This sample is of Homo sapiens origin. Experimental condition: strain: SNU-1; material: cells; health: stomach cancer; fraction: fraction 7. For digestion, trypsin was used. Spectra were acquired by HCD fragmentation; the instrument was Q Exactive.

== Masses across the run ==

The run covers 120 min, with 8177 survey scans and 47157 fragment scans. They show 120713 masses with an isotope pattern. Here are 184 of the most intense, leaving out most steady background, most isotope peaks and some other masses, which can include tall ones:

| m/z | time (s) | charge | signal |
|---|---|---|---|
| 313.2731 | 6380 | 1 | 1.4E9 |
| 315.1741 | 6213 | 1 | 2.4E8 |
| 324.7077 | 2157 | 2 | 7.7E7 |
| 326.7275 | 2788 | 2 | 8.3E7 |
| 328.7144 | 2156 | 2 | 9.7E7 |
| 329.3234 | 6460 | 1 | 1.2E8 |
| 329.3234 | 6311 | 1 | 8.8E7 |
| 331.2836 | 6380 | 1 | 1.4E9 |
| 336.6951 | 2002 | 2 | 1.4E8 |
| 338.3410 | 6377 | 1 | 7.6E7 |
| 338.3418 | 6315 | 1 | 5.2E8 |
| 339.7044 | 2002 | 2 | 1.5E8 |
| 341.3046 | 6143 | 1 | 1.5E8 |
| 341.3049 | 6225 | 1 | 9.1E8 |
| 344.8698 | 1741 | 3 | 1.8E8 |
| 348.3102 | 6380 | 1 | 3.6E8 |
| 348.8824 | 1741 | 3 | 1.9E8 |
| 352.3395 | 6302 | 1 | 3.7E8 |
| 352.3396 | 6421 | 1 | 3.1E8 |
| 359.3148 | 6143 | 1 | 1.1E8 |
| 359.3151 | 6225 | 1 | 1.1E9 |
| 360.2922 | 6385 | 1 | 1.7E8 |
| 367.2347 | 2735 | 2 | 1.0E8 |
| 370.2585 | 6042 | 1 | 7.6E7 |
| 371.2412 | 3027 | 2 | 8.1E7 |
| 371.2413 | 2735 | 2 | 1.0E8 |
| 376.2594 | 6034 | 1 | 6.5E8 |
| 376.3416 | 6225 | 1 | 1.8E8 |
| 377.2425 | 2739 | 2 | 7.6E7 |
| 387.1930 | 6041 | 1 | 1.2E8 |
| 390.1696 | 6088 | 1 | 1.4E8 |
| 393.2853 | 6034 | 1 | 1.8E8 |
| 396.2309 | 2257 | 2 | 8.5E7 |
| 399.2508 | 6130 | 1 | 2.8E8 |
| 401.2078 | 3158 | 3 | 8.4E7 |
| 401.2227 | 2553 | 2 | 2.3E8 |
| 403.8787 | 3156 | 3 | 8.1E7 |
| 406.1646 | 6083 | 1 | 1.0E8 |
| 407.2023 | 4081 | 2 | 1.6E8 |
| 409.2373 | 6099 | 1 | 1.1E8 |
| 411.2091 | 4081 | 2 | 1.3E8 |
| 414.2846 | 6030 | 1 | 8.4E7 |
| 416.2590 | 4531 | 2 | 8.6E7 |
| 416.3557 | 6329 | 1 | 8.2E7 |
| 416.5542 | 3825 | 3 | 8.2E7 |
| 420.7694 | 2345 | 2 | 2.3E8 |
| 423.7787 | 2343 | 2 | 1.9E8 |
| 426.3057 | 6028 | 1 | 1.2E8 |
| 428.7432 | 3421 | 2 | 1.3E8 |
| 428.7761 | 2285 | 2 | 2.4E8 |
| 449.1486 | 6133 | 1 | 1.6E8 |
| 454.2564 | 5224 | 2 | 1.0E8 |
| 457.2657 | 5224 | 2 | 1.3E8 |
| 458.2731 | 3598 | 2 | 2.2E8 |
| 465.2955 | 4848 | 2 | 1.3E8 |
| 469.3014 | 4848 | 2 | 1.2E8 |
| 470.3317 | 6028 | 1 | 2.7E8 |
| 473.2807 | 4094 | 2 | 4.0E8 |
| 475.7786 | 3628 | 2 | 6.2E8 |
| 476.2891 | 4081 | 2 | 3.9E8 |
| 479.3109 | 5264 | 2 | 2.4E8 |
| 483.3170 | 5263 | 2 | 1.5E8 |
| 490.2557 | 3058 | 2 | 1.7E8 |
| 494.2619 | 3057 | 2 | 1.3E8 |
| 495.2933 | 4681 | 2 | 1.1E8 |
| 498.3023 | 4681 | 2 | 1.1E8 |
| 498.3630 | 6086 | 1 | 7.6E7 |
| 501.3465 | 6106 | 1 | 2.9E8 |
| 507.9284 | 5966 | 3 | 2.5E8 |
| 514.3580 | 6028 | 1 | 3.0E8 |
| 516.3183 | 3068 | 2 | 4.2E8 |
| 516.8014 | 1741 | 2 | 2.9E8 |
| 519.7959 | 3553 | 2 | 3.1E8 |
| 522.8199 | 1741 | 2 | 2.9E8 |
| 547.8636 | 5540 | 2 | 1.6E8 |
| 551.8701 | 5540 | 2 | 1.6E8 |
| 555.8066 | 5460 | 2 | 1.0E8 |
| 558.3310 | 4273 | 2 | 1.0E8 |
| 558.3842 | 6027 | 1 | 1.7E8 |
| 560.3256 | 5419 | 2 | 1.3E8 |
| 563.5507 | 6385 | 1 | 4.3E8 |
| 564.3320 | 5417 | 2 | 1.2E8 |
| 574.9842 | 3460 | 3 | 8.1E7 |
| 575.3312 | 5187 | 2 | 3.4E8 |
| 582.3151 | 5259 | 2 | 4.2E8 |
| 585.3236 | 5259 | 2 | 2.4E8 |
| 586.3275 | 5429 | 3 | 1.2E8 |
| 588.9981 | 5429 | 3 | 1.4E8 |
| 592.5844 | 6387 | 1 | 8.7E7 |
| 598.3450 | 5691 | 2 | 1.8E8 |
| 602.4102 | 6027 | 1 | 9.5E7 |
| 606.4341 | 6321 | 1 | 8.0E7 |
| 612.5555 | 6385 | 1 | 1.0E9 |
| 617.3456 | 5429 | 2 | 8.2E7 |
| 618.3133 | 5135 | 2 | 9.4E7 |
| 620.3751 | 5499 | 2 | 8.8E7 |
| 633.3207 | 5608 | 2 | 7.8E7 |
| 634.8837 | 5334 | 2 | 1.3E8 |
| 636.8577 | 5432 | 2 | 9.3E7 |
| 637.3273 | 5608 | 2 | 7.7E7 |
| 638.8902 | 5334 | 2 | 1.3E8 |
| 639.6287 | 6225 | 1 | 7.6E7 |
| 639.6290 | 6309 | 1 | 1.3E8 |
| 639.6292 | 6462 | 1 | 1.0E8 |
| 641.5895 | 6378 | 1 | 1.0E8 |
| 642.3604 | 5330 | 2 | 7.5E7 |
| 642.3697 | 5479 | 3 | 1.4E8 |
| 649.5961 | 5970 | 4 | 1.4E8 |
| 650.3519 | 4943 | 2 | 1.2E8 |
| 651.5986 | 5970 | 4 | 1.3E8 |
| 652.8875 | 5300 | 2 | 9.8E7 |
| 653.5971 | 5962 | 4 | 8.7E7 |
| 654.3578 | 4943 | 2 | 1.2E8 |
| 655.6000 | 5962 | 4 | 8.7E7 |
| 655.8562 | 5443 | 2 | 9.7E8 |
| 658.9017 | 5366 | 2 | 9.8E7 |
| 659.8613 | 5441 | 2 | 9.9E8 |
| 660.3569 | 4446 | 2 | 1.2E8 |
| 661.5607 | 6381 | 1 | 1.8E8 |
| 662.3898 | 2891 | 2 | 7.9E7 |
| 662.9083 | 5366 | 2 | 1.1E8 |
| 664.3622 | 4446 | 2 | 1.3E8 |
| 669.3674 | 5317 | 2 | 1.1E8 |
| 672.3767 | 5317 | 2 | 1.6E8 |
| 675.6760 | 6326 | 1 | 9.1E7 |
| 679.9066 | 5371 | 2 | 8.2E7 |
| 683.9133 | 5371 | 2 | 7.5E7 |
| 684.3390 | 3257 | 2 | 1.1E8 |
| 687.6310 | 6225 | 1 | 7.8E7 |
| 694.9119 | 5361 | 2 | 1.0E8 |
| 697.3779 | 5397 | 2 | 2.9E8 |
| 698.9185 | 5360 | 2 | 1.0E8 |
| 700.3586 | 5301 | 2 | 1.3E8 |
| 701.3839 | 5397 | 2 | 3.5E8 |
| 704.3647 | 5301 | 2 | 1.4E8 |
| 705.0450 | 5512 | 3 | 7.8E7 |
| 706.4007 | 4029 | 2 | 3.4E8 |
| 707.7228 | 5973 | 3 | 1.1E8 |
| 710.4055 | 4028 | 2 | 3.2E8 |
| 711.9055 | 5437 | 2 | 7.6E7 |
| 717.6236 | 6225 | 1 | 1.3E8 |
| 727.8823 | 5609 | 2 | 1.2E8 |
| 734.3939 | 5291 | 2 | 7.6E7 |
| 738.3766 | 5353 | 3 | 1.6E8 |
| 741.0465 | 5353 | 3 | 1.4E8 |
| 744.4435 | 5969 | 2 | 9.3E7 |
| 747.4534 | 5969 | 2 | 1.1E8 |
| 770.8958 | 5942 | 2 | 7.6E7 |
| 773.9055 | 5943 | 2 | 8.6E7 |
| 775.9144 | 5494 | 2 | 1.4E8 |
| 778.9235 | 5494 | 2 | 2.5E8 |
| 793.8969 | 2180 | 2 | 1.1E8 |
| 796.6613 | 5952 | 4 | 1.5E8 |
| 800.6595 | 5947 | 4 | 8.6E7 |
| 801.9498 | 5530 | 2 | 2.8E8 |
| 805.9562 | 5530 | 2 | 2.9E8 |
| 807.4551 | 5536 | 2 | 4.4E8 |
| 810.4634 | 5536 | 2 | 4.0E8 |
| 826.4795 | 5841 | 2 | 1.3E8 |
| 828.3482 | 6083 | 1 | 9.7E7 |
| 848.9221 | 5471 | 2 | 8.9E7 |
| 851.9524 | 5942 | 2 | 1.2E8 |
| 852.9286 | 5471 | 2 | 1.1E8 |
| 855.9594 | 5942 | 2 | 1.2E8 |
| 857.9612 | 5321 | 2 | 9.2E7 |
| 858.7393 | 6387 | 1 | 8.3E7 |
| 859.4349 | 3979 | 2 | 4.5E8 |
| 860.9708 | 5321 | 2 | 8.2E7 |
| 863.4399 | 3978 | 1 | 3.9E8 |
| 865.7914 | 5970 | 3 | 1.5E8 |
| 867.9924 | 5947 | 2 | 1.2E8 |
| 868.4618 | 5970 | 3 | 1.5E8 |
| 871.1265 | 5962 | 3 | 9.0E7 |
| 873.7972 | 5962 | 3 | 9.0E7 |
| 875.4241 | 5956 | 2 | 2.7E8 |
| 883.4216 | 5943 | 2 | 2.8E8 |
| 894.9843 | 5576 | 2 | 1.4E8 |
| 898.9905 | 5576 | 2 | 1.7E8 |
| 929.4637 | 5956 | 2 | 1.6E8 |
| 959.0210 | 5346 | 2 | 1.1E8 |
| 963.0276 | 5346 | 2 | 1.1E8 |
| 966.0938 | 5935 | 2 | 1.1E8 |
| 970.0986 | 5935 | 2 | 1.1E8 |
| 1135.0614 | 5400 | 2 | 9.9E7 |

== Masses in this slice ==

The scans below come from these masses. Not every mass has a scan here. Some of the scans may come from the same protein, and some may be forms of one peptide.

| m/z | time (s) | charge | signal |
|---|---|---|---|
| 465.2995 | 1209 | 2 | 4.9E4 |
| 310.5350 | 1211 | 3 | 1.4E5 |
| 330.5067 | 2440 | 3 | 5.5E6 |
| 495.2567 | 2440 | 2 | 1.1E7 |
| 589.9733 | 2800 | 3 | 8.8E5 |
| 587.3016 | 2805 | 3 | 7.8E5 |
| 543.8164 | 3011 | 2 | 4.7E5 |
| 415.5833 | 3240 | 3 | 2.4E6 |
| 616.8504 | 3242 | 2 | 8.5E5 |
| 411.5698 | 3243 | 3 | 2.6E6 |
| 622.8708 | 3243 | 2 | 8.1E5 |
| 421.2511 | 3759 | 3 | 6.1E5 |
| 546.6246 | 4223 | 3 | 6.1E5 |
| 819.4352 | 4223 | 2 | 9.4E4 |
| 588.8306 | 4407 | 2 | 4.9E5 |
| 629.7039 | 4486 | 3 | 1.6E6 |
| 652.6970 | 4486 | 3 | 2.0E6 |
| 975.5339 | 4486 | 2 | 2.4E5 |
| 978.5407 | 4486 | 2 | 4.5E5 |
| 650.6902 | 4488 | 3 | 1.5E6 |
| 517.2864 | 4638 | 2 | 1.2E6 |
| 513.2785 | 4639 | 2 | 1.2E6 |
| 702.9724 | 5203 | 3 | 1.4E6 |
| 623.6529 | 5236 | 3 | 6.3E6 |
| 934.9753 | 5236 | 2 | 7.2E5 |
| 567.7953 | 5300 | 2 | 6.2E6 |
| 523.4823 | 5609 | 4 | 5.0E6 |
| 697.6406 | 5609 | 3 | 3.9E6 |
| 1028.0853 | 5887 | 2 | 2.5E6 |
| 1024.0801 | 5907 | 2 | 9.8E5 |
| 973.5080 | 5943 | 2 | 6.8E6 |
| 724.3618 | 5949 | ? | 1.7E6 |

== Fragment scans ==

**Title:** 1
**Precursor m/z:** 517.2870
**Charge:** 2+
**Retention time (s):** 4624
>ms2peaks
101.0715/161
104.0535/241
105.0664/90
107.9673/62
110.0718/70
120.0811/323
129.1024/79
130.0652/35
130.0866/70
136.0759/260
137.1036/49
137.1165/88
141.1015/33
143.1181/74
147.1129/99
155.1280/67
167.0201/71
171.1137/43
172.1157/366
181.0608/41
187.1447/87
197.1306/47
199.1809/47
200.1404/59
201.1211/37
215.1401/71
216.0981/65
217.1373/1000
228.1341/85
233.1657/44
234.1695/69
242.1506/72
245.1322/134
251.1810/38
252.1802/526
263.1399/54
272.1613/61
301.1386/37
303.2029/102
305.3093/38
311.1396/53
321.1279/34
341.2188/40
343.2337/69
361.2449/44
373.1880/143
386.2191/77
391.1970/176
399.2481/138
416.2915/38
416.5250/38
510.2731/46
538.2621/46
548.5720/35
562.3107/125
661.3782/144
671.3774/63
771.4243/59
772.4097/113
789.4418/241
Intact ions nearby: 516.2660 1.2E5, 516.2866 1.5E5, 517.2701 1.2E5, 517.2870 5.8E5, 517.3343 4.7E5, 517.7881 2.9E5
Peak assignments:
155.1280 → y(1)+
252.1802 → y(2)+
399.2481 → y(3)+
562.3107 → y(4)+
661.3782 → y(5)+
789.4418 → y(6)+
245.1322 → b(2)+
373.1880 → b(3)+
137.1165 → y(1)-H2O+
234.1695 → y(2)-H2O+
772.4097 → y(6)-NH3+
217.1373 → a(2)+
200.1404 → internal-QV-CO
228.1341 → internal-QV
242.1506 → internal-IQ
263.1399 → internal-VY
311.1396 → internal-YF
341.2188 → internal-IQV
391.1970 → internal-QVY
101.0715 → imm Q
104.0535 → imm M
120.0811 → imm F
136.0759 → imm Y
Candidate sequences:
- MIQVYFPK(+8) (high)

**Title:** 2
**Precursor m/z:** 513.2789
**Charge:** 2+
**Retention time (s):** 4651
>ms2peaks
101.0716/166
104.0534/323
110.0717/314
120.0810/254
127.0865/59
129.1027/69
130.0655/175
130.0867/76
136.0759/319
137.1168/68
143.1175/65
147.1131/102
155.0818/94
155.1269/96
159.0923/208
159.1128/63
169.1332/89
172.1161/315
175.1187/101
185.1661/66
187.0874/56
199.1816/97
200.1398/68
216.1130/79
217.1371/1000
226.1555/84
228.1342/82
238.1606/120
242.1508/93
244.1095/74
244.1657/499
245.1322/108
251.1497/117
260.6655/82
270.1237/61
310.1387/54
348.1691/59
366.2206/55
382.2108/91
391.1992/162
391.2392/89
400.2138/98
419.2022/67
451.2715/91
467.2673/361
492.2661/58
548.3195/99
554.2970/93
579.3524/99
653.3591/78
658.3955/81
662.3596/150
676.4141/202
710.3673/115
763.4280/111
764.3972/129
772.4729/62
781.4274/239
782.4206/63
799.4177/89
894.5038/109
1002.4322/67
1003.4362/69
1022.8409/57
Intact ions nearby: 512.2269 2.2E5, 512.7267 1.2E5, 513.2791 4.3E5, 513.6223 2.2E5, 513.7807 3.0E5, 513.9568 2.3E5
Against scan 1, this peptide measures about 8.02 Da lighter. Recurring here: that scan's b(2)+. Shifted by that mass: scan 1's y(1)+ to 147.1131, y(2)+ to 244.1657, y(3)+ to 391.2392, y(4)+ to 554.2970, y(5)+ to 653.3591.
Peak assignments:
147.1131 → y(1)+
244.1657 → y(2)+
391.2392 → y(3)+
554.2970 → y(4)+
653.3591 → y(5)+
781.4274 → y(6)+
894.5038 → y(7)+
245.1322 → b(2)+
129.1027 → y(1)-H2O+
130.0867 → y(1)-NH3+
226.1555 → y(2)-H2O+
764.3972 → y(6)-NH3+
217.1371 → a(2)+
391.1992 → internal-QVY
101.0716 → imm Q
104.0534 → imm M
120.0810 → imm F
136.0759 → imm Y
Candidate sequences:
- MIQVYFPK (high)

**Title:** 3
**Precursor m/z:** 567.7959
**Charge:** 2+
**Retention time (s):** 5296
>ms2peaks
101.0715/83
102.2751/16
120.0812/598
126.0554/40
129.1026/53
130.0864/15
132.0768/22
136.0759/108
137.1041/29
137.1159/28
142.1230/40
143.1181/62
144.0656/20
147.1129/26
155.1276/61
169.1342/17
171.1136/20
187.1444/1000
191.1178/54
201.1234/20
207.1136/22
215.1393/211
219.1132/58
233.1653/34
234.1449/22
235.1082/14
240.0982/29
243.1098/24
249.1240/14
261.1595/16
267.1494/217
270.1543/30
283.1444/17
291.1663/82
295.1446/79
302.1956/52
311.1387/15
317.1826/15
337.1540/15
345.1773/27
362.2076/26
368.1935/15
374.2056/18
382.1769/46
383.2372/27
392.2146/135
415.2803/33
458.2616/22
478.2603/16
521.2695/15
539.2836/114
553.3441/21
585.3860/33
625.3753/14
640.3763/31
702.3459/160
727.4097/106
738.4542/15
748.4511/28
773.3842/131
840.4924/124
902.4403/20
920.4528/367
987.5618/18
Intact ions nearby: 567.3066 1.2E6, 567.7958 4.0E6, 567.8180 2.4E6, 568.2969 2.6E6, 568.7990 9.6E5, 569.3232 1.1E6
Peak assignments:
147.1129 → y(1)+
234.1449 → y(2)+
291.1663 → y(3)+
392.2146 → y(4)+
539.2836 → y(5)+
702.3459 → y(6)+
773.3842 → y(7)+
920.4528 → y(8)+
215.1393 → b(2)+
362.2076 → b(3)+
129.1026 → y(1)-H2O+
130.0864 → y(1)-NH3+
374.2056 → y(4)-H2O+
521.2695 → y(5)-H2O+
902.4403 → y(8)-H2O+
187.1444 → a(2)+
191.1178 → internal-FA-CO
207.1136 → internal-AY-CO
219.1132 → internal-FA
233.1653 → internal-IF-CO
235.1082 → internal-AY
249.1240 → internal-FT
261.1595 → internal-IF
283.1444 → internal-YF-CO
311.1387 → internal-YF
382.1769 → internal-FAY
120.0812 → imm F
136.0759 → imm Y
Candidate sequences:
- TIFAYFTGSK (high)

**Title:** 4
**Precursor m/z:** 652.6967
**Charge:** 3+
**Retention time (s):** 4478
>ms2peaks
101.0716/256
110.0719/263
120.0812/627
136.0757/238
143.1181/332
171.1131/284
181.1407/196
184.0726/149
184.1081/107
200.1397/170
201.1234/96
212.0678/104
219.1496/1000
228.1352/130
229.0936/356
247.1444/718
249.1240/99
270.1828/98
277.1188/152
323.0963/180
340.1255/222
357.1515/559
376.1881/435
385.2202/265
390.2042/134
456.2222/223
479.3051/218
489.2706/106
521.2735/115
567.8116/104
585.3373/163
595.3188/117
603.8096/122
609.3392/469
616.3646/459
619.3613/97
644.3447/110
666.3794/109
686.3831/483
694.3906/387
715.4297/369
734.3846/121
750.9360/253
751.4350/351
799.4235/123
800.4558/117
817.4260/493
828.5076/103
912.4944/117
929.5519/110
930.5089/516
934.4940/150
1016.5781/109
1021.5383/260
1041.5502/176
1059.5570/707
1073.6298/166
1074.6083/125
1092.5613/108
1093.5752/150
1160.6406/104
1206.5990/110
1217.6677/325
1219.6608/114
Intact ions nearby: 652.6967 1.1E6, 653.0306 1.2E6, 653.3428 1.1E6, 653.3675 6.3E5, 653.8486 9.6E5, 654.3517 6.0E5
Peak assignments:
181.1407 → y(1)+
479.3051 → y(4)+
616.3646 → y(5)+
715.4297 → y(6)+
828.5076 → y(7)+
929.5519 → y(8)+
1016.5781 → y(9)+
1073.6298 → y(10)+
1160.6406 → y(11)+
1217.6677 → y(12)+
609.3392 → y(12)++
694.3906 → y(14)++
750.9360 → y(15)++
800.4558 → y(16)++
229.0936 → b(2)+
357.1515 → b(3)+
456.2222 → b(4)+
212.0678 → b(2)-NH3+
340.1255 → b(3)-NH3+
228.1352 → internal-GIG
270.1828 → internal-VLG
101.0716 → imm Q
110.0719 → imm H
751.4350 → y(15)++ M+1
Candidate sequences:
- NNQVLGIGSGSTIVHAVQR(+6) (high)

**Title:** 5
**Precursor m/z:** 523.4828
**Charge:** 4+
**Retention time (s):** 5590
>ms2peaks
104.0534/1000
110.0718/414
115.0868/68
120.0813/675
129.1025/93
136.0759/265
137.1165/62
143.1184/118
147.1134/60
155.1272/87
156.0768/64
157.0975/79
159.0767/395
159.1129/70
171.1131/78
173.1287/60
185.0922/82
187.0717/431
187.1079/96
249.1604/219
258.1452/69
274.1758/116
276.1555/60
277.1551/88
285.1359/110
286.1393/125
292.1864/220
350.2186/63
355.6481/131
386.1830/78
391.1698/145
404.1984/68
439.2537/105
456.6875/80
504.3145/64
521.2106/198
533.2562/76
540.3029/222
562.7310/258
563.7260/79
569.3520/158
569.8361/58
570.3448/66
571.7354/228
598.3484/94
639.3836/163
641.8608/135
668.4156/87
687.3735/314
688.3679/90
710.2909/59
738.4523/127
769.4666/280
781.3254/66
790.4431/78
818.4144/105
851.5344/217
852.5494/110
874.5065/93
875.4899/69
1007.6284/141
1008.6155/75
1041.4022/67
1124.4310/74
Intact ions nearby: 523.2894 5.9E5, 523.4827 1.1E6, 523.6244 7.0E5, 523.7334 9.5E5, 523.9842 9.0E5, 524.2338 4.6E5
Peak assignments:
155.1272 → y(1)+
292.1864 → y(2)+
439.2537 → y(3)+
540.3029 → y(4)+
687.3735 → y(5)+
818.4144 → y(6)+
185.0922 → b(2)+
710.2909 → b(6)+
355.6481 → b(6)++
781.3254 → b(7)+
391.1698 → b(7)++
456.6875 → b(8)++
1041.4022 → b(9)+
521.2106 → b(9)++
571.7354 → b(10)++
137.1165 → y(1)-H2O+
274.1758 → y(2)-H2O+
562.7310 → b(10)-H2O++
157.0975 → a(2)+
285.1359 → internal-FH
386.1830 → internal-TFH
104.0534 → imm M
110.0718 → imm H
120.0813 → imm F
Candidate sequences:
- PSQMEHAMETMMFTFHK(+8) (high)

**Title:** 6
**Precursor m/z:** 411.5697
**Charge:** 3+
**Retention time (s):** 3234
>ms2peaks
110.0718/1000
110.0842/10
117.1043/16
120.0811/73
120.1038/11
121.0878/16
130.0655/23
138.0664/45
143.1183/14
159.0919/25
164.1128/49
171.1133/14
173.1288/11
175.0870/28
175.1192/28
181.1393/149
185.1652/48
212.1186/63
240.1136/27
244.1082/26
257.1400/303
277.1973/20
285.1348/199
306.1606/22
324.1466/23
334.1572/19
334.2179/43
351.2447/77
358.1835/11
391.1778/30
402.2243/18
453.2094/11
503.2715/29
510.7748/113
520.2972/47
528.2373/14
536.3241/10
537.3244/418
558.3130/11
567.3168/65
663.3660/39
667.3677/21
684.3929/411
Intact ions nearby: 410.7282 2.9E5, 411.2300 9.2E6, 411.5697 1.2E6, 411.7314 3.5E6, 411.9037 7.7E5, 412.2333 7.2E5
Peak assignments:
175.1192 → y(1)+
663.3660 → y(5)+
510.7748 → y(8)++
567.3168 → y(9)++
558.3130 → y(9)-H2O++
185.1652 → a(2)+
120.0811 → imm F
Candidate sequences:
- VLSNRPIMFR (fairly high)

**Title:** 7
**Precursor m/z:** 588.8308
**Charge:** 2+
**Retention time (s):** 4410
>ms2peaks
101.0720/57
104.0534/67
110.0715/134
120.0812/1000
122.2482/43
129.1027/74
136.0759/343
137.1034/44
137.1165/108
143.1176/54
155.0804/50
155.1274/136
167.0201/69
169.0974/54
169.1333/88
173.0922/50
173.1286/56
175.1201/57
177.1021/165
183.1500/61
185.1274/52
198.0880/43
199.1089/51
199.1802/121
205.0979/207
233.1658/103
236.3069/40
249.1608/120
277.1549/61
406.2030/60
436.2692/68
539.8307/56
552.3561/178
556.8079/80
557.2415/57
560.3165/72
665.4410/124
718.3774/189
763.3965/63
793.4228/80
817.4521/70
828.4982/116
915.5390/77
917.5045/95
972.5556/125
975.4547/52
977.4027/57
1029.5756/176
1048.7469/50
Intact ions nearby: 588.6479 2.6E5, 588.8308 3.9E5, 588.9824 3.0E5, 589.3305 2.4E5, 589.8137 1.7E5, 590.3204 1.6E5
Peak assignments:
155.1274 → y(1)+
552.3561 → y(5)+
665.4410 → y(6)+
828.4982 → y(7)+
915.5390 → y(8)+
972.5556 → y(9)+
1029.5756 → y(10)+
205.0979 → b(2)+
137.1165 → y(1)-H2O+
436.2692 → y(4)-NH3+
177.1021 → a(2)+
249.1608 → internal-YI-CO
277.1549 → internal-YI
101.0720 → imm Q
120.0812 → imm F
136.0759 → imm Y
Candidate sequences:
- FGGSYIVQGLK(+8) (high)

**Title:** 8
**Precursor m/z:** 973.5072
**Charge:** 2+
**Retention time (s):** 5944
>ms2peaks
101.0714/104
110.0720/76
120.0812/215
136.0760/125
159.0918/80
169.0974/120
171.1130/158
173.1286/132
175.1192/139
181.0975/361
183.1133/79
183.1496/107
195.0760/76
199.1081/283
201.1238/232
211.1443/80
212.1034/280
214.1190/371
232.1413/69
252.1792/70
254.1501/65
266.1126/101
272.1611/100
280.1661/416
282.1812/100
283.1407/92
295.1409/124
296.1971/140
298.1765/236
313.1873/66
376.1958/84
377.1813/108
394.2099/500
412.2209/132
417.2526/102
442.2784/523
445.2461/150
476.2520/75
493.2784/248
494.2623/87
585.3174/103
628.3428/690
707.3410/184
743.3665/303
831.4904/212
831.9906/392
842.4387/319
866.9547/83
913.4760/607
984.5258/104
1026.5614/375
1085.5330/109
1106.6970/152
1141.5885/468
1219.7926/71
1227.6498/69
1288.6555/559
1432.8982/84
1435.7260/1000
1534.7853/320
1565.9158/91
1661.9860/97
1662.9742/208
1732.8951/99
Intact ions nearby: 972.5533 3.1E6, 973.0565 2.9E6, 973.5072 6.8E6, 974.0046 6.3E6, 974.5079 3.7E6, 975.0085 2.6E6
Peak assignments:
175.1192 → y(1)+
232.1413 → y(2)+
442.2784 → y(4)+
628.3428 → y(6)+
743.3665 → y(7)+
842.4387 → y(8)+
913.4760 → y(9)+
1026.5614 → y(10)+
1141.5885 → y(11)+
1288.6555 → y(12)+
1435.7260 → y(13)+
1534.7853 → y(14)+
1732.8951 → y(16)+
866.9547 → y(16)++
214.1190 → b(2)+
412.2209 → b(4)+
394.2099 → b(4)-H2O+
493.2784 → b(5)-H2O+
494.2623 → b(5)-NH3+
171.1130 → internal-AV
173.1286 → internal-TV-CO
181.0975 → internal-PT-H2O
183.1133 → internal-TV-H2O
183.1496 → internal-PL-CO
199.1081 → internal-PT
201.1238 → internal-TV
211.1443 → internal-PL
212.1034 → internal-NP
280.1661 → internal-PTV-H2O
298.1765 → internal-PTV
445.2461 → internal-PTVF
707.3410 → internal-PTVFFD
120.0812 → imm F
Candidate sequences:
- VNPTVFFDIAVDGEPLGR (high)

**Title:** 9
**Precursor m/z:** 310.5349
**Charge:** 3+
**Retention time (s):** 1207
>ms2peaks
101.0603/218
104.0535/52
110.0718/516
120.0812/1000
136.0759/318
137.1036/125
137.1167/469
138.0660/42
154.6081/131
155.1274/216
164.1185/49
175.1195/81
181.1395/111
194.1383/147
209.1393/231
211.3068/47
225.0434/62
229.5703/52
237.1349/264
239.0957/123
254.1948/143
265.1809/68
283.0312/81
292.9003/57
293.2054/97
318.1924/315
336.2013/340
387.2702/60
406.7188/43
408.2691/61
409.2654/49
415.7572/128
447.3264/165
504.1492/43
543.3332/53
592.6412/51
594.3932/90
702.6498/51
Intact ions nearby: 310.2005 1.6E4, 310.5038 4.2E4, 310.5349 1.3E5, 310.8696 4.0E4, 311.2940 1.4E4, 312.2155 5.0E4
Peak assignments:
155.1274 → y(1)+
254.1948 → y(2)+
447.3264 → y(4)+
594.3932 → y(5)+
237.1349 → b(2)+
336.2013 → b(3)+
137.1167 → y(1)-H2O+
318.1924 → b(3)-H2O+
209.1393 → a(2)+
194.1383 → internal-GK(+8)
293.2054 → internal-GK(+8)V
110.0718 → imm H
120.0812 → imm F
Candidate sequences:
- HVVFGK(+8)VK(+8) (high)

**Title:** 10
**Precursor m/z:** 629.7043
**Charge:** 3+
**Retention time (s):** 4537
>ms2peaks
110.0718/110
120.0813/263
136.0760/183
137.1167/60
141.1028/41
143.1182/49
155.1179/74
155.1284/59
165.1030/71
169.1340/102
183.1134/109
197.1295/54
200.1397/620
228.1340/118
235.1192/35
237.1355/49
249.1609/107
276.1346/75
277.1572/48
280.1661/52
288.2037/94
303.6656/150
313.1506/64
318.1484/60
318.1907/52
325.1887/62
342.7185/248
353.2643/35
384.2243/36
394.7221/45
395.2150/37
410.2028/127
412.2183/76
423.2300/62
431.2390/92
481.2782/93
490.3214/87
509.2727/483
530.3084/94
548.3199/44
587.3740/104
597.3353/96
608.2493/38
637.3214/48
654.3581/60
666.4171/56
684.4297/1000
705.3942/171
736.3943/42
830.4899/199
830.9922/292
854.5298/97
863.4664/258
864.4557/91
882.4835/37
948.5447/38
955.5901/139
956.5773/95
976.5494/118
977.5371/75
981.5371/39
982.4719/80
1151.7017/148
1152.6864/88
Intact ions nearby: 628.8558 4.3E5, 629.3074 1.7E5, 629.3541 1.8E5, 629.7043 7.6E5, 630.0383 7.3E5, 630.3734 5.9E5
Peak assignments:
155.1284 → y(1)+
353.2643 → y(3)+
490.3214 → y(4)+
587.3740 → y(5)+
684.4297 → y(6)+
342.7185 → y(6)++
854.5298 → y(8)+
955.5901 → y(9)+
1151.7017 → y(11)+
830.4899 → y(17)++
228.1340 → b(2)+
325.1887 → b(3)+
509.2727 → b(5)+
637.3214 → b(7)+
736.3943 → b(8)+
137.1167 → y(1)-H2O+
200.1397 → a(2)+
481.2782 → a(5)+
169.1340 → internal-VP-CO
197.1295 → internal-VP
235.1192 → internal-PH
237.1355 → internal-HV
313.1506 → internal-PSGA
410.2028 → internal-PPSGA
412.2183 → internal-PSGAV
431.2390 → internal-PPHV
530.3084 → internal-PPHVV
110.0718 → imm H
830.9922 → y(17)++ M+1
Candidate sequences:
- NLPPSGAVPVTGIPPHVVK(+8) (high)

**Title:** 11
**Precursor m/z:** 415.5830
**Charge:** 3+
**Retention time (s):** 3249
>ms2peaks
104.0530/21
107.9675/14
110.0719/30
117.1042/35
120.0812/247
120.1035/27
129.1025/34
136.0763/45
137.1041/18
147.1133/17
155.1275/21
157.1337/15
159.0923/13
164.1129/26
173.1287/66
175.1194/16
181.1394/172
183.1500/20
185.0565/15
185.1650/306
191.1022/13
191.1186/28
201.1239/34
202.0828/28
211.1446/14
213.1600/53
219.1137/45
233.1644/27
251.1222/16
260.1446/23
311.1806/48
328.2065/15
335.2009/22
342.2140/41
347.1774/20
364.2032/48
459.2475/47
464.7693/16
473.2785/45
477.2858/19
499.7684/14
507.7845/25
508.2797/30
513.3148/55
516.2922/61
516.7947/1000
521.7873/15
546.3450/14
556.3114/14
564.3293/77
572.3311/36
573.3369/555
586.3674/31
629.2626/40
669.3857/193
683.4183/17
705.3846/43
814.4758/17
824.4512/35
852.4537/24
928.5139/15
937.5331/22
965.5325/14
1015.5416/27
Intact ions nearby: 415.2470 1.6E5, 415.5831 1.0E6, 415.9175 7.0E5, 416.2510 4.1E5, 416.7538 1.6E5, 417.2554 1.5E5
Peak assignments:
181.1394 → y(1)+
328.2065 → y(2)+
459.2475 → y(3)+
572.3311 → y(4)+
669.3857 → y(5)+
473.2785 → y(7)++
516.7947 → y(8)++
573.3369 → y(9)++
213.1600 → b(2)+
164.1129 → y(1)-NH3+
311.1806 → y(2)-NH3+
814.4758 → y(6)-NH3+
464.7693 → y(7)-NH3++
507.7845 → y(8)-H2O++
508.2797 → y(8)-NH3++
564.3293 → y(9)-H2O++
185.1650 → a(2)+
173.1287 → internal-LS-CO
183.1500 → internal-PI-CO
201.1239 → internal-LS
202.0828 → internal-SN
211.1446 → internal-PI
364.2032 → internal-SNR(+6)
477.2858 → internal-LSNR(+6)
104.0530 → imm M
120.0812 → imm F
Candidate sequences:
- VLSNR(+6)PIMFR(+6) (high)

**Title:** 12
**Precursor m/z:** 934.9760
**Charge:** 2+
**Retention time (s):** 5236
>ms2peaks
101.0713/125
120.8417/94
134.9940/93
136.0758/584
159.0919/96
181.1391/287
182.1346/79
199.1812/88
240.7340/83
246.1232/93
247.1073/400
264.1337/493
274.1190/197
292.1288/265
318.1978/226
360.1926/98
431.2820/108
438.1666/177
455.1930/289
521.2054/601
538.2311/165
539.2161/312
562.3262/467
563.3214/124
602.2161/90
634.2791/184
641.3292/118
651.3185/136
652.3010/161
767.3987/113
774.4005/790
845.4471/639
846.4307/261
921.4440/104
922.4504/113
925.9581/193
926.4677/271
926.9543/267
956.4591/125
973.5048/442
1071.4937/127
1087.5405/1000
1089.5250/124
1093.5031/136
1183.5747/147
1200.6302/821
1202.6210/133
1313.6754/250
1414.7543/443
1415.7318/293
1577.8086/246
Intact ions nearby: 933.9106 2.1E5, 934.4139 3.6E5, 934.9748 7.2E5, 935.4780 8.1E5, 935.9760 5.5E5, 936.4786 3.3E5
Peak assignments:
181.1391 → y(1)+
318.1978 → y(2)+
431.2820 → y(3)+
562.3262 → y(4)+
774.4005 → y(6)+
845.4471 → y(7)+
973.5048 → y(8)+
1087.5405 → y(9)+
1200.6302 → y(10)+
1414.7543 → y(12)+
1577.8086 → y(13)+
292.1288 → b(2)+
455.1930 → b(3)+
274.1190 → b(2)-H2O+
438.1666 → b(3)-NH3+
538.2311 → b(4)-H2O+
539.2161 → b(4)-NH3+
651.3185 → b(5)-H2O+
652.3010 → b(5)-NH3+
101.0713 → a(1)+
264.1337 → a(2)+
926.4677 → precursor-NH3++
136.0758 → imm Y
Candidate sequences:
- QYYTLLNQAPDMLHR(+6) (high)

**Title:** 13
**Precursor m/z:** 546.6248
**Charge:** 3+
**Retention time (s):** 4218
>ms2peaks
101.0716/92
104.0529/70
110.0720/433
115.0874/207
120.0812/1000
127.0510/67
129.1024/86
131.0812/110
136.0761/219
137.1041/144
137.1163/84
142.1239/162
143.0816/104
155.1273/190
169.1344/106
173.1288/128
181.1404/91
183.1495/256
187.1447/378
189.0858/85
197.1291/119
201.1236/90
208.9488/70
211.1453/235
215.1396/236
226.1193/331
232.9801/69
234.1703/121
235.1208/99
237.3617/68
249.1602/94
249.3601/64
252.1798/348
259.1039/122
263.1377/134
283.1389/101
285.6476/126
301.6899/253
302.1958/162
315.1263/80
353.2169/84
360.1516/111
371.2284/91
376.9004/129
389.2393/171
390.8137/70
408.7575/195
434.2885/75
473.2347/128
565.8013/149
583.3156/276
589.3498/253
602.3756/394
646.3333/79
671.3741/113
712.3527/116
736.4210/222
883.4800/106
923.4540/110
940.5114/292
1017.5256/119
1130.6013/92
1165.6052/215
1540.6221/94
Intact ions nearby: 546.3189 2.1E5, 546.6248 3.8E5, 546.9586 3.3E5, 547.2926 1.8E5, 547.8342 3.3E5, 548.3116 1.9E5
Peak assignments:
155.1273 → y(1)+
252.1798 → y(2)+
389.2393 → y(3)+
589.3498 → y(5)+
736.4210 → y(6)+
883.4800 → y(7)+
940.5114 → y(8)+
1165.6052 → y(10)+
583.3156 → y(10)++
712.3527 → y(13)++
215.1396 → b(2)+
473.2347 → b(5)+
137.1163 → y(1)-H2O+
234.1703 → y(2)-H2O+
371.2284 → y(3)-H2O+
197.1291 → b(2)-H2O+
187.1447 → a(2)+
173.1288 → internal-SI-CO
189.0858 → internal-TS
201.1236 → internal-SI
226.1193 → internal-PQ
235.1208 → internal-HP
259.1039 → internal-SGN
283.1389 → internal-PQG
360.1516 → internal-TSGN
101.0716 → imm Q
110.0720 → imm H
120.0812 → imm F
Candidate sequences:
- ITSGNPQGFFSIHPK(+8) (high)

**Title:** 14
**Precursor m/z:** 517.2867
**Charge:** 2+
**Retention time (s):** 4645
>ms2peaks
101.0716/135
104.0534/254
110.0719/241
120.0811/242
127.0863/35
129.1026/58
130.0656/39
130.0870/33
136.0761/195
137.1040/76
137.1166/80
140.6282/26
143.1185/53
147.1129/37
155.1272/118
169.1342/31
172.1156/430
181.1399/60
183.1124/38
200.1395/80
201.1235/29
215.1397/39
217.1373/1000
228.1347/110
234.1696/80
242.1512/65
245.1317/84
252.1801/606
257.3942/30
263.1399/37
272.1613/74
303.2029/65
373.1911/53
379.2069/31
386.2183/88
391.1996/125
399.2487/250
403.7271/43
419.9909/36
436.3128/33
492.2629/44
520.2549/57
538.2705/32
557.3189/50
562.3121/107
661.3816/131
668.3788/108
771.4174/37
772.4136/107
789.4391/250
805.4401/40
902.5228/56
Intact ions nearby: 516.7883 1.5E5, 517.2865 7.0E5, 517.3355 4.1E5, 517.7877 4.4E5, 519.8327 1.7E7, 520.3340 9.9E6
The same precursor as scan 1 and at about the same time. Shared peaks include scan 1's b(2)+, b(3)+, y(1)+, y(2)+, y(3)+, y(4)+, y(5)+ and y(6)+.
Peak assignments:
155.1272 → y(1)+
252.1801 → y(2)+
399.2487 → y(3)+
562.3121 → y(4)+
661.3816 → y(5)+
789.4391 → y(6)+
902.5228 → y(7)+
245.1317 → b(2)+
373.1911 → b(3)+
137.1166 → y(1)-H2O+
234.1696 → y(2)-H2O+
772.4136 → y(6)-NH3+
217.1373 → a(2)+
200.1395 → internal-QV-CO
228.1347 → internal-QV
242.1512 → internal-IQ
263.1399 → internal-VY
391.1996 → internal-QVY
538.2705 → internal-QVYF
101.0716 → imm Q
104.0534 → imm M
120.0811 → imm F
136.0761 → imm Y
Candidate sequences:
- MIQVYFPK(+8) (high)

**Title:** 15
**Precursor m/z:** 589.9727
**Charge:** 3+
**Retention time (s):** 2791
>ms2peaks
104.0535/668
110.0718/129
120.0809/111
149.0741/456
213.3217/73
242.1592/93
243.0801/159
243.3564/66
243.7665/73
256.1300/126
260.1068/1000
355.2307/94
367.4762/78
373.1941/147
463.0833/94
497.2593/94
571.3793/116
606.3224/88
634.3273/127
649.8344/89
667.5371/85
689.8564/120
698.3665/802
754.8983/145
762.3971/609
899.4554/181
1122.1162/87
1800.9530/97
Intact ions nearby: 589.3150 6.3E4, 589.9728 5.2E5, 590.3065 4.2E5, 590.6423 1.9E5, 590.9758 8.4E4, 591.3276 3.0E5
Peak assignments:
242.1592 → y(2)+
762.3971 → y(7)+
899.4554 → y(8)+
606.3224 → y(12)++
649.8344 → y(13)++
698.3665 → y(14)++
754.8983 → y(15)++
260.1068 → b(2)+
373.1941 → b(3)+
689.8564 → y(14)-NH3++
243.0801 → b(2)-NH3+
256.1300 → internal-PSA
104.0535 → imm M
110.0718 → imm H
Candidate sequences:
- MQLPSAAGLHPTGHQSK(+8) (fairly high)

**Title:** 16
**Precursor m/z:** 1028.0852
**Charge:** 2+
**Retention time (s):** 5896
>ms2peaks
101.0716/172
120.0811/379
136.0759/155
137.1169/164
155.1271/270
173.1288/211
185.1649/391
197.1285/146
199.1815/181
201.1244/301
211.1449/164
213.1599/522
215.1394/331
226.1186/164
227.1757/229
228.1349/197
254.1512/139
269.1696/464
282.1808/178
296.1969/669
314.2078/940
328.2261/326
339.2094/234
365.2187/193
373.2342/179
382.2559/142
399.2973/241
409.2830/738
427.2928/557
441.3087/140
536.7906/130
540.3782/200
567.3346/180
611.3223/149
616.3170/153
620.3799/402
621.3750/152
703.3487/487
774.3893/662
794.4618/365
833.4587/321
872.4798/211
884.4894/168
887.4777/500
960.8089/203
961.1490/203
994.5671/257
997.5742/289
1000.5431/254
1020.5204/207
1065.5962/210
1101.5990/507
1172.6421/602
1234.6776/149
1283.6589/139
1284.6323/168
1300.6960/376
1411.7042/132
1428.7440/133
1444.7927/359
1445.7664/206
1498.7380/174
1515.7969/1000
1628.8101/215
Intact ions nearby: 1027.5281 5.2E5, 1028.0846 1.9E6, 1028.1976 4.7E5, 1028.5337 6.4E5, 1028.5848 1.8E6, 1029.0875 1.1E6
Peak assignments:
155.1271 → y(1)+
373.2342 → y(3)+
616.3170 → y(5)+
703.3487 → y(6)+
774.3893 → y(7)+
887.4777 → y(8)+
1000.5431 → y(9)+
1101.5990 → y(10)+
1172.6421 → y(11)+
1300.6960 → y(12)+
1428.7440 → y(13)+
1515.7969 → y(14)+
213.1599 → b(2)+
314.2078 → b(3)+
427.2928 → b(4)+
540.3782 → b(5)+
137.1169 → y(1)-H2O+
1283.6589 → y(12)-NH3+
1498.7380 → y(14)-NH3+
296.1969 → b(3)-H2O+
409.2830 → b(4)-H2O+
185.1649 → a(2)+
399.2973 → a(4)+
173.1288 → internal-VT-CO
197.1285 → internal-TL-H2O
199.1815 → internal-LI-CO
201.1244 → internal-VT
215.1394 → internal-TL
227.1757 → internal-LI
328.2261 → internal-TLI
101.0716 → imm Q
120.0811 → imm F
Candidate sequences:
- LVTLISQQATLLASNEAFK(+8) (high)

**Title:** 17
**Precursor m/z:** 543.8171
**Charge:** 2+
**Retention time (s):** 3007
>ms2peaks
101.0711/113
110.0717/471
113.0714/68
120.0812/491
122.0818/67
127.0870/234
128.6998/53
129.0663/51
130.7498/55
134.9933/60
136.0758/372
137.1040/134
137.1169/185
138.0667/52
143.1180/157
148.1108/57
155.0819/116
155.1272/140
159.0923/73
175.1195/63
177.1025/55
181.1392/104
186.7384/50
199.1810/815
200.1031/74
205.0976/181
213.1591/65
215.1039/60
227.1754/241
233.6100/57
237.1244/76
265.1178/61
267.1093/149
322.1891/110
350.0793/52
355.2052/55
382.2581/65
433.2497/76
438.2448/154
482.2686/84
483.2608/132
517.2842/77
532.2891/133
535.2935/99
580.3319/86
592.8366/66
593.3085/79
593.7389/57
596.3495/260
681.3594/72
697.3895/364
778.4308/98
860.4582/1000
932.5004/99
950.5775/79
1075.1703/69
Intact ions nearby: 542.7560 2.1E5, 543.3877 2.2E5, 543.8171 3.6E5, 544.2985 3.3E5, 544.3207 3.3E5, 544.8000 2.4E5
Peak assignments:
181.1392 → y(1)+
355.2052 → y(3)+
483.2608 → y(4)+
596.3495 → y(5)+
697.3895 → y(6)+
860.4582 → y(7)+
227.1754 → b(2)+
199.1810 → a(2)+
237.1244 → internal-YT-CO
265.1178 → internal-YT
101.0711 → imm Q
136.0758 → imm Y
Candidate sequences:
- LIYTLQSSR(+6) (high)

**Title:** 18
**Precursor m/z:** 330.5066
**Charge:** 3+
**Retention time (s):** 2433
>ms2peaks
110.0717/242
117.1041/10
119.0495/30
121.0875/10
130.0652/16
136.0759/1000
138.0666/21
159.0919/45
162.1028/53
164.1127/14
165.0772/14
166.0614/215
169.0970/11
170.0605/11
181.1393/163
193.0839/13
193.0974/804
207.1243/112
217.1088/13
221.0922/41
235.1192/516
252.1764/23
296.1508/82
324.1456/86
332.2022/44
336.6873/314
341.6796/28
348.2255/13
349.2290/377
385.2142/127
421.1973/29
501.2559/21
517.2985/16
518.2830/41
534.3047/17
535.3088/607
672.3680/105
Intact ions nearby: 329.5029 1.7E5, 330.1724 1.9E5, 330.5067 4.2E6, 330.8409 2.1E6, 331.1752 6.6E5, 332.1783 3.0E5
Peak assignments:
181.1393 → y(1)+
252.1764 → y(2)+
349.2290 → y(3)+
535.3088 → y(4)+
672.3680 → y(5)+
336.6873 → y(5)++
385.2142 → y(6)++
221.0922 → b(2)+
164.1127 → y(1)-NH3+
332.2022 → y(3)-NH3+
517.2985 → y(4)-H2O+
518.2830 → y(4)-NH3+
193.0974 → a(2)+
169.0970 → internal-PA
207.1243 → internal-PH-CO
235.1192 → internal-PH
296.1508 → internal-HW-CO
324.1456 → internal-HW
421.1973 → internal-PHW
110.0717 → imm H
136.0759 → imm Y
159.0919 → imm W
Candidate sequences:
- GYPHWPAR(+6) (high)

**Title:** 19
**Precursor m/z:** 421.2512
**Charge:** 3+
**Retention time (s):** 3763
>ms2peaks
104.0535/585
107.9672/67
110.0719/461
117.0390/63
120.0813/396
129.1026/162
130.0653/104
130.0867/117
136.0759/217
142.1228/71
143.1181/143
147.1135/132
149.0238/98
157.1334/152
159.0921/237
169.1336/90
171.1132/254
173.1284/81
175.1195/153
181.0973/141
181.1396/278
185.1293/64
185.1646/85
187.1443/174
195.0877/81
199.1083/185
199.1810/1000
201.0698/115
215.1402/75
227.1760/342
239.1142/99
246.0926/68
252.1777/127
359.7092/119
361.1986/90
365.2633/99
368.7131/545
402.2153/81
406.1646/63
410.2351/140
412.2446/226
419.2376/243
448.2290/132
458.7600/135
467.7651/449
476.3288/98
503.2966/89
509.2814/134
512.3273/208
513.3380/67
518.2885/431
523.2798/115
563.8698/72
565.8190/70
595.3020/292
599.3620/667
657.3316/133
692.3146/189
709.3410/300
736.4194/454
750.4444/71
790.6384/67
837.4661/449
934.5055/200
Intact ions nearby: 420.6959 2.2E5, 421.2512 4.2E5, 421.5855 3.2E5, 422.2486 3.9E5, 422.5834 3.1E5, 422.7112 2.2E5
Peak assignments:
181.1396 → y(1)+
252.1777 → y(2)+
365.2633 → y(3)+
512.3273 → y(4)+
599.3620 → y(5)+
736.4194 → y(6)+
368.7131 → y(6)++
837.4661 → y(7)+
419.2376 → y(7)++
467.7651 → y(8)++
518.2885 → y(9)++
227.1760 → b(2)+
359.7092 → y(6)-H2O++
410.2351 → y(7)-H2O++
458.7600 → y(8)-H2O++
509.2814 → y(9)-H2O++
565.8190 → y(10)-H2O++
199.1810 → a(2)+
157.1334 → internal-LA-CO
171.1132 → internal-TP-CO
181.0973 → internal-TP-H2O
185.1293 → internal-LA
187.1443 → internal-LT-CO
199.1083 → internal-TP
215.1402 → internal-LT
239.1142 → internal-TH
110.0719 → imm H
120.0813 → imm F
Candidate sequences:
- LLTPTHSFLAR(+6) (high)

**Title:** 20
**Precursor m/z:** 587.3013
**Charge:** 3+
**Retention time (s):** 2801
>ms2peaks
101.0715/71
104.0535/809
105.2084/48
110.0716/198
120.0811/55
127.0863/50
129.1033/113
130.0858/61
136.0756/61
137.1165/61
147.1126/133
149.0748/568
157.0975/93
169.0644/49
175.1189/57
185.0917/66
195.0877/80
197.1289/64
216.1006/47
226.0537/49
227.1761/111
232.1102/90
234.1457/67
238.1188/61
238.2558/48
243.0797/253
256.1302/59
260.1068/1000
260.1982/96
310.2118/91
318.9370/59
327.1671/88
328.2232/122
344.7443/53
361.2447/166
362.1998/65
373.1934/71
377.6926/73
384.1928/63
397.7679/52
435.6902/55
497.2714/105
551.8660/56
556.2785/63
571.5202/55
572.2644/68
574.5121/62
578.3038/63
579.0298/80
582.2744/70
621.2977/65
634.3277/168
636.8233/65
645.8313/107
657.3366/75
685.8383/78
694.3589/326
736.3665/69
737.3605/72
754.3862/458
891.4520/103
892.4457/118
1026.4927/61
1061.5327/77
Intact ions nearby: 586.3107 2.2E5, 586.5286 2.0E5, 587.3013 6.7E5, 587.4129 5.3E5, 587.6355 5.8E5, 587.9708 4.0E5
Relative to scan 15, the neutral mass is about 8.01 Da lighter. The peaks in common include scan 15's b(2)+ and b(3)+. Shifted by that mass, divided by the ion's charge: scan 15's y(2)+ to 234.1457, y(7)+ to 754.3862, y(8)+ to 891.4520, y(13)++ to 645.8313, y(14)++ to 694.3589.
Peak assignments:
147.1126 → y(1)+
234.1457 → y(2)+
362.1998 → y(3)+
556.2785 → y(5)+
657.3366 → y(6)+
754.3862 → y(7)+
377.6926 → y(7)++
891.4520 → y(8)+
1061.5327 → y(10)+
645.8313 → y(13)++
694.3589 → y(14)++
260.1068 → b(2)+
373.1934 → b(3)+
129.1033 → y(1)-H2O+
130.0858 → y(1)-NH3+
736.3665 → y(7)-H2O+
737.3605 → y(7)-NH3+
636.8233 → y(13)-H2O++
685.8383 → y(14)-NH3++
243.0797 → b(2)-NH3+
232.1102 → a(2)+
157.0975 → internal-PS-CO
185.0917 → internal-PS
195.0877 → internal-GH
238.1188 → internal-PSA-H2O
256.1302 → internal-PSA
327.1671 → internal-PSAA
497.2714 → internal-PSAAGL
101.0715 → imm Q
104.0535 → imm M
110.0716 → imm H
Candidate sequences:
- MQLPSAAGLHPTGHQSK (high)

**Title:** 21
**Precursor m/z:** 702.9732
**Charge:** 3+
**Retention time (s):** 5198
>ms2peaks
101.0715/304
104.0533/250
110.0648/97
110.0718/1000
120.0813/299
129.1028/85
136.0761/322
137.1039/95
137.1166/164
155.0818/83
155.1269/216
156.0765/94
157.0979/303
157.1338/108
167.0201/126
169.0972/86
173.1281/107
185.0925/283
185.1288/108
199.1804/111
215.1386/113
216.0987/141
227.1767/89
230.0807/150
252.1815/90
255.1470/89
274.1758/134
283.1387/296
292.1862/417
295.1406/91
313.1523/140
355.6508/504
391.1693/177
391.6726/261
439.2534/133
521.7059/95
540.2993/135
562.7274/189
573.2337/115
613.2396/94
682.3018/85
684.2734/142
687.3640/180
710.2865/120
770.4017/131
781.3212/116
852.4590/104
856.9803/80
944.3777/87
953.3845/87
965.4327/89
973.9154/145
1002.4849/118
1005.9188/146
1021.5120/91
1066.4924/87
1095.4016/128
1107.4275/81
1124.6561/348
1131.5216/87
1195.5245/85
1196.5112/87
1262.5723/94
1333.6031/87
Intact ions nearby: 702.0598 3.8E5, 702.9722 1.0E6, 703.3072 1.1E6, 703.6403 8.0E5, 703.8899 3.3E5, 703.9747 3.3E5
Against scan 5, the neutral mass is about 16.00 Da heavier. The peaks in common include that scan's b(6)++, b(7)+, b(7)++, y(1)+, y(2)+, y(3)+, y(4)+ and y(5)+.
Peak assignments:
155.1269 → y(1)+
292.1862 → y(2)+
439.2534 → y(3)+
540.2993 → y(4)+
687.3640 → y(5)+
965.4327 → y(7)+
1066.4924 → y(8)+
1195.5245 → y(9)+
185.0925 → b(2)+
313.1523 → b(3)+
573.2337 → b(5)+
710.2865 → b(6)+
355.6508 → b(6)++
781.3212 → b(7)+
391.1693 → b(7)++
137.1166 → y(1)-H2O+
274.1758 → y(2)-H2O+
770.4017 → y(6)-CH4SO+
1262.5723 → y(10)-CH4SO+
953.3845 → y(15)-NH3++
295.1406 → b(3)-H2O+
562.7274 → b(10)-H2O++
157.0979 → a(2)+
682.3018 → a(6)+
216.0987 → internal-SQ
101.0715 → imm Q
104.0533 → imm M
110.0718 → imm H
120.0813 → imm F
Candidate sequences:
- PSQMEHAMETMM(ox)FTFHK(+8) (low)
- PSQMEHAMETM(ox)MFTFHK(+8) (low)

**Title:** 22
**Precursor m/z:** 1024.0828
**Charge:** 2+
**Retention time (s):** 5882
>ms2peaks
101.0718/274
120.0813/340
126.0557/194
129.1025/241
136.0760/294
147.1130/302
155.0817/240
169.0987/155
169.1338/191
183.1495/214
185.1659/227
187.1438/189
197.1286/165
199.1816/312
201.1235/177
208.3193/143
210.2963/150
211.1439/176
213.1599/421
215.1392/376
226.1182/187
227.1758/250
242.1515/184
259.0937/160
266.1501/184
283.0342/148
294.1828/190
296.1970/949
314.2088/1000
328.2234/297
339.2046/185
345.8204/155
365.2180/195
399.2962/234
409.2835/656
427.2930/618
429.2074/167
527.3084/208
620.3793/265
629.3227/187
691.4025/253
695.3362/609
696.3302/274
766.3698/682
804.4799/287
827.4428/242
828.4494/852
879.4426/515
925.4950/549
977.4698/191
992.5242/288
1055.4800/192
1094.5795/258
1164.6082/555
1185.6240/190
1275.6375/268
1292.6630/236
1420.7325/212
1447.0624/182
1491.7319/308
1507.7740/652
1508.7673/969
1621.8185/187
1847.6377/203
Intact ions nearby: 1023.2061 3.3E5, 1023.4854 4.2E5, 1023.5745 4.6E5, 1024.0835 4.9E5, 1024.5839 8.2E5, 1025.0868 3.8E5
Against scan 16, this peptide measures about 8.00 Da lighter. Recurring here: that scan's b(2)+, b(3)+ and b(4)+. Shifted by that mass: scan 16's y(6)+ to 695.3362, y(7)+ to 766.3698, y(9)+ to 992.5242, y(12)+ to 1292.6630, y(13)+ to 1420.7325.
Peak assignments:
147.1130 → y(1)+
294.1828 → y(2)+
365.2180 → y(3)+
695.3362 → y(6)+
766.3698 → y(7)+
879.4426 → y(8)+
992.5242 → y(9)+
1164.6082 → y(11)+
1292.6630 → y(12)+
1420.7325 → y(13)+
1507.7740 → y(14)+
213.1599 → b(2)+
314.2088 → b(3)+
427.2930 → b(4)+
129.1025 → y(1)-H2O+
1275.6375 → y(12)-NH3+
296.1970 → b(3)-H2O+
409.2835 → b(4)-H2O+
185.1659 → a(2)+
399.2962 → a(4)+
187.1438 → internal-TL-CO
197.1286 → internal-TL-H2O
199.1816 → internal-LI-CO
201.1235 → internal-VT
215.1392 → internal-TL
227.1758 → internal-LI
328.2234 → internal-TLI
429.2074 → internal-QQAT
101.0718 → imm Q
120.0813 → imm F
1508.7673 → y(14)+ M+1
Candidate sequences:
- LVTLISQQATLLASNEAFK (fairly high)

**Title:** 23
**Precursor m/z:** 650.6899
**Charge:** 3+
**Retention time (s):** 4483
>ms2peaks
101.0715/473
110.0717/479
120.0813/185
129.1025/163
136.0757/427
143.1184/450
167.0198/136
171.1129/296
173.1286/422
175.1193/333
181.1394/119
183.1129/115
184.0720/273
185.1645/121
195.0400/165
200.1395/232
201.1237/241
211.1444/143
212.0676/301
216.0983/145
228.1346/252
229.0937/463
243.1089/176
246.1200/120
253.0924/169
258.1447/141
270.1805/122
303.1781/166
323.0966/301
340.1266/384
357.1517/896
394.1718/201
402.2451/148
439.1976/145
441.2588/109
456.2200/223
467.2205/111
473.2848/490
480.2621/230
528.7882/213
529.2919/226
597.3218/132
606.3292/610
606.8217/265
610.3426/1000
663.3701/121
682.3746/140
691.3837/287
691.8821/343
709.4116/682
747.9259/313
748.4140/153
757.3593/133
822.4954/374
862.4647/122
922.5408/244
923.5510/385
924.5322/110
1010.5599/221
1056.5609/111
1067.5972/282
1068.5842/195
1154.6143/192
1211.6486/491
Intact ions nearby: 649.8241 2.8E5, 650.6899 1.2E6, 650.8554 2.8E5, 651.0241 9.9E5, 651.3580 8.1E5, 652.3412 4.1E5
Against scan 4, this peptide measures about 6.02 Da lighter. Recurring here: that scan's b(2)+, b(3)+ and b(4)+. Moved by the same mass: scan 4's y(1)+ to 175.1193, y(4)+ to 473.2848, y(5)+ to 610.3426, y(6)+ to 709.4116, y(7)+ to 822.4954.
Peak assignments:
175.1193 → y(1)+
303.1781 → y(2)+
402.2451 → y(3)+
473.2848 → y(4)+
610.3426 → y(5)+
709.4116 → y(6)+
822.4954 → y(7)+
923.5510 → y(8)+
1067.5972 → y(10)+
1211.6486 → y(12)+
606.3292 → y(12)++
691.3837 → y(14)++
747.9259 → y(15)++
229.0937 → b(2)+
357.1517 → b(3)+
456.2200 → b(4)+
597.3218 → y(12)-H2O++
682.3746 → y(14)-H2O++
212.0676 → b(2)-NH3+
340.1266 → b(3)-NH3+
439.1976 → b(4)-NH3+
143.1184 → internal-LG-CO
171.1129 → internal-LG
200.1395 → internal-QV-CO
228.1346 → internal-QV
243.1089 → internal-NQ
258.1447 → internal-IGS
270.1805 → internal-VLG
101.0715 → imm Q
110.0717 → imm H
691.8821 → y(14)++ M+1
Candidate sequences:
- NNQVLGIGSGSTIVHAVQR (high)

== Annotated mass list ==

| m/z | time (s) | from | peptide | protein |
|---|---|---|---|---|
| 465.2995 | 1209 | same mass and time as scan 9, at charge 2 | HVVFGK(+8)VK(+8) | PPIA |
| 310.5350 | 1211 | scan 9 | HVVFGK(+8)VK(+8) | PPIA |
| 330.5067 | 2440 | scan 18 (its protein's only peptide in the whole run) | GYPHWPAR(+6) | PSIP1 (or a close relative) (rests on one peptide) |
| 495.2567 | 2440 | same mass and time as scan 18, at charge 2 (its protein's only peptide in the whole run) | GYPHWPAR(+6) | PSIP1 (or a close relative) (rests on one peptide) |
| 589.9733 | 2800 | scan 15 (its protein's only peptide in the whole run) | MQLPSAAGLHPTGHQSK(+8) | RRS1 (rests on one peptide) |
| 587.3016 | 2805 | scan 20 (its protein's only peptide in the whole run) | MQLPSAAGLHPTGHQSK | RRS1 (rests on one peptide) |
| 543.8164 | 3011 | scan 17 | LIYTLQSSR(+6) | FAT1 |
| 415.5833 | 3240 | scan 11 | VLSNR(+6)PIMFR(+6) | G3BP1 |
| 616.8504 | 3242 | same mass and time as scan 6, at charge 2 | VLSNRPIMFR | G3BP1 |
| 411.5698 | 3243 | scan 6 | VLSNRPIMFR | G3BP1 |
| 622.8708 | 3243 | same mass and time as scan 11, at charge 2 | VLSNR(+6)PIMFR(+6) | G3BP1 |
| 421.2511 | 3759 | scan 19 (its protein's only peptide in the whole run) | LLTPTHSFLAR(+6) | MAP7 (rests on one peptide) |
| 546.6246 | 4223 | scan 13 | ITSGNPQGFFSIHPK(+8) | FAT1 |
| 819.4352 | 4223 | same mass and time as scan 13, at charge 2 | ITSGNPQGFFSIHPK(+8) | FAT1 |
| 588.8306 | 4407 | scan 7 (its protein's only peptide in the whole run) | FGGSYIVQGLK(+8) | TIMELESS (rests on one peptide) |
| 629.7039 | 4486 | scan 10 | NLPPSGAVPVTGIPPHVVK(+8) | G3BP1 |
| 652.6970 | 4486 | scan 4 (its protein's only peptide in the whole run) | NNQVLGIGSGSTIVHAVQR(+6) | RPIA (rests on one peptide) |
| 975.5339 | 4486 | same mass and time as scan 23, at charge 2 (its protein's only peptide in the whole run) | NNQVLGIGSGSTIVHAVQR | RPIA (rests on one peptide) |
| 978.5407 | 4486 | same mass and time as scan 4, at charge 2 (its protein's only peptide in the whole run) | NNQVLGIGSGSTIVHAVQR(+6) | RPIA (rests on one peptide) |
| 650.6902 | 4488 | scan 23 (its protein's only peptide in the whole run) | NNQVLGIGSGSTIVHAVQR | RPIA (rests on one peptide) |
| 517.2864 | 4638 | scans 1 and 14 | MIQVYFPK(+8) | MRPS22 |
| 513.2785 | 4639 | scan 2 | MIQVYFPK | MRPS22 |
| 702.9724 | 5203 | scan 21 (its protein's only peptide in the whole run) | PSQMEHAMETMM(ox)FTFHK(+8) (site uncertain) | S100A10 (rests on one peptide) |
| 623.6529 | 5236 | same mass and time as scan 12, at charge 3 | QYYTLLNQAPDMLHR(+6) | G3BP1 |
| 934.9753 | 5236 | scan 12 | QYYTLLNQAPDMLHR(+6) | G3BP1 |
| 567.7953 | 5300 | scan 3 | TIFAYFTGSK | TXNDC17 |
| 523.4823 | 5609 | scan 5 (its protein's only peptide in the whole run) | PSQMEHAMETMMFTFHK(+8) | S100A10 (rests on one peptide) |
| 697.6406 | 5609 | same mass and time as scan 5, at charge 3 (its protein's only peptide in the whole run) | PSQMEHAMETMMFTFHK(+8) | S100A10 (rests on one peptide) |
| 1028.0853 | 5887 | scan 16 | LVTLISQQATLLASNEAFK(+8) | BCAP31 |
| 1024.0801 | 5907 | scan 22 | LVTLISQQATLLASNEAFK | BCAP31 |
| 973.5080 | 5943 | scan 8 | VNPTVFFDIAVDGEPLGR | PPIA |
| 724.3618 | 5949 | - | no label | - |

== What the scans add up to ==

- Scans 6, 10, 11 and 12: 3 peptides of Ras GTPase-activating protein-binding protein 1 (G3BP1, Q13283). These scans cover residues 18-32, 258-276 and 394-403 of its 466 residues.
- Scans 8 and 9: 2 peptides of Peptidyl-prolyl cis-trans isomerase A (PPIA, P62937). These scans cover residues 2-19 and 126-133 of its 165 residues.
- Scans 13 and 17: 2 peptides of Protocadherin Fat 1 (FAT1, Q14517). These scans cover residues 1178-1192 and 1489-1497 of its 4588 residues.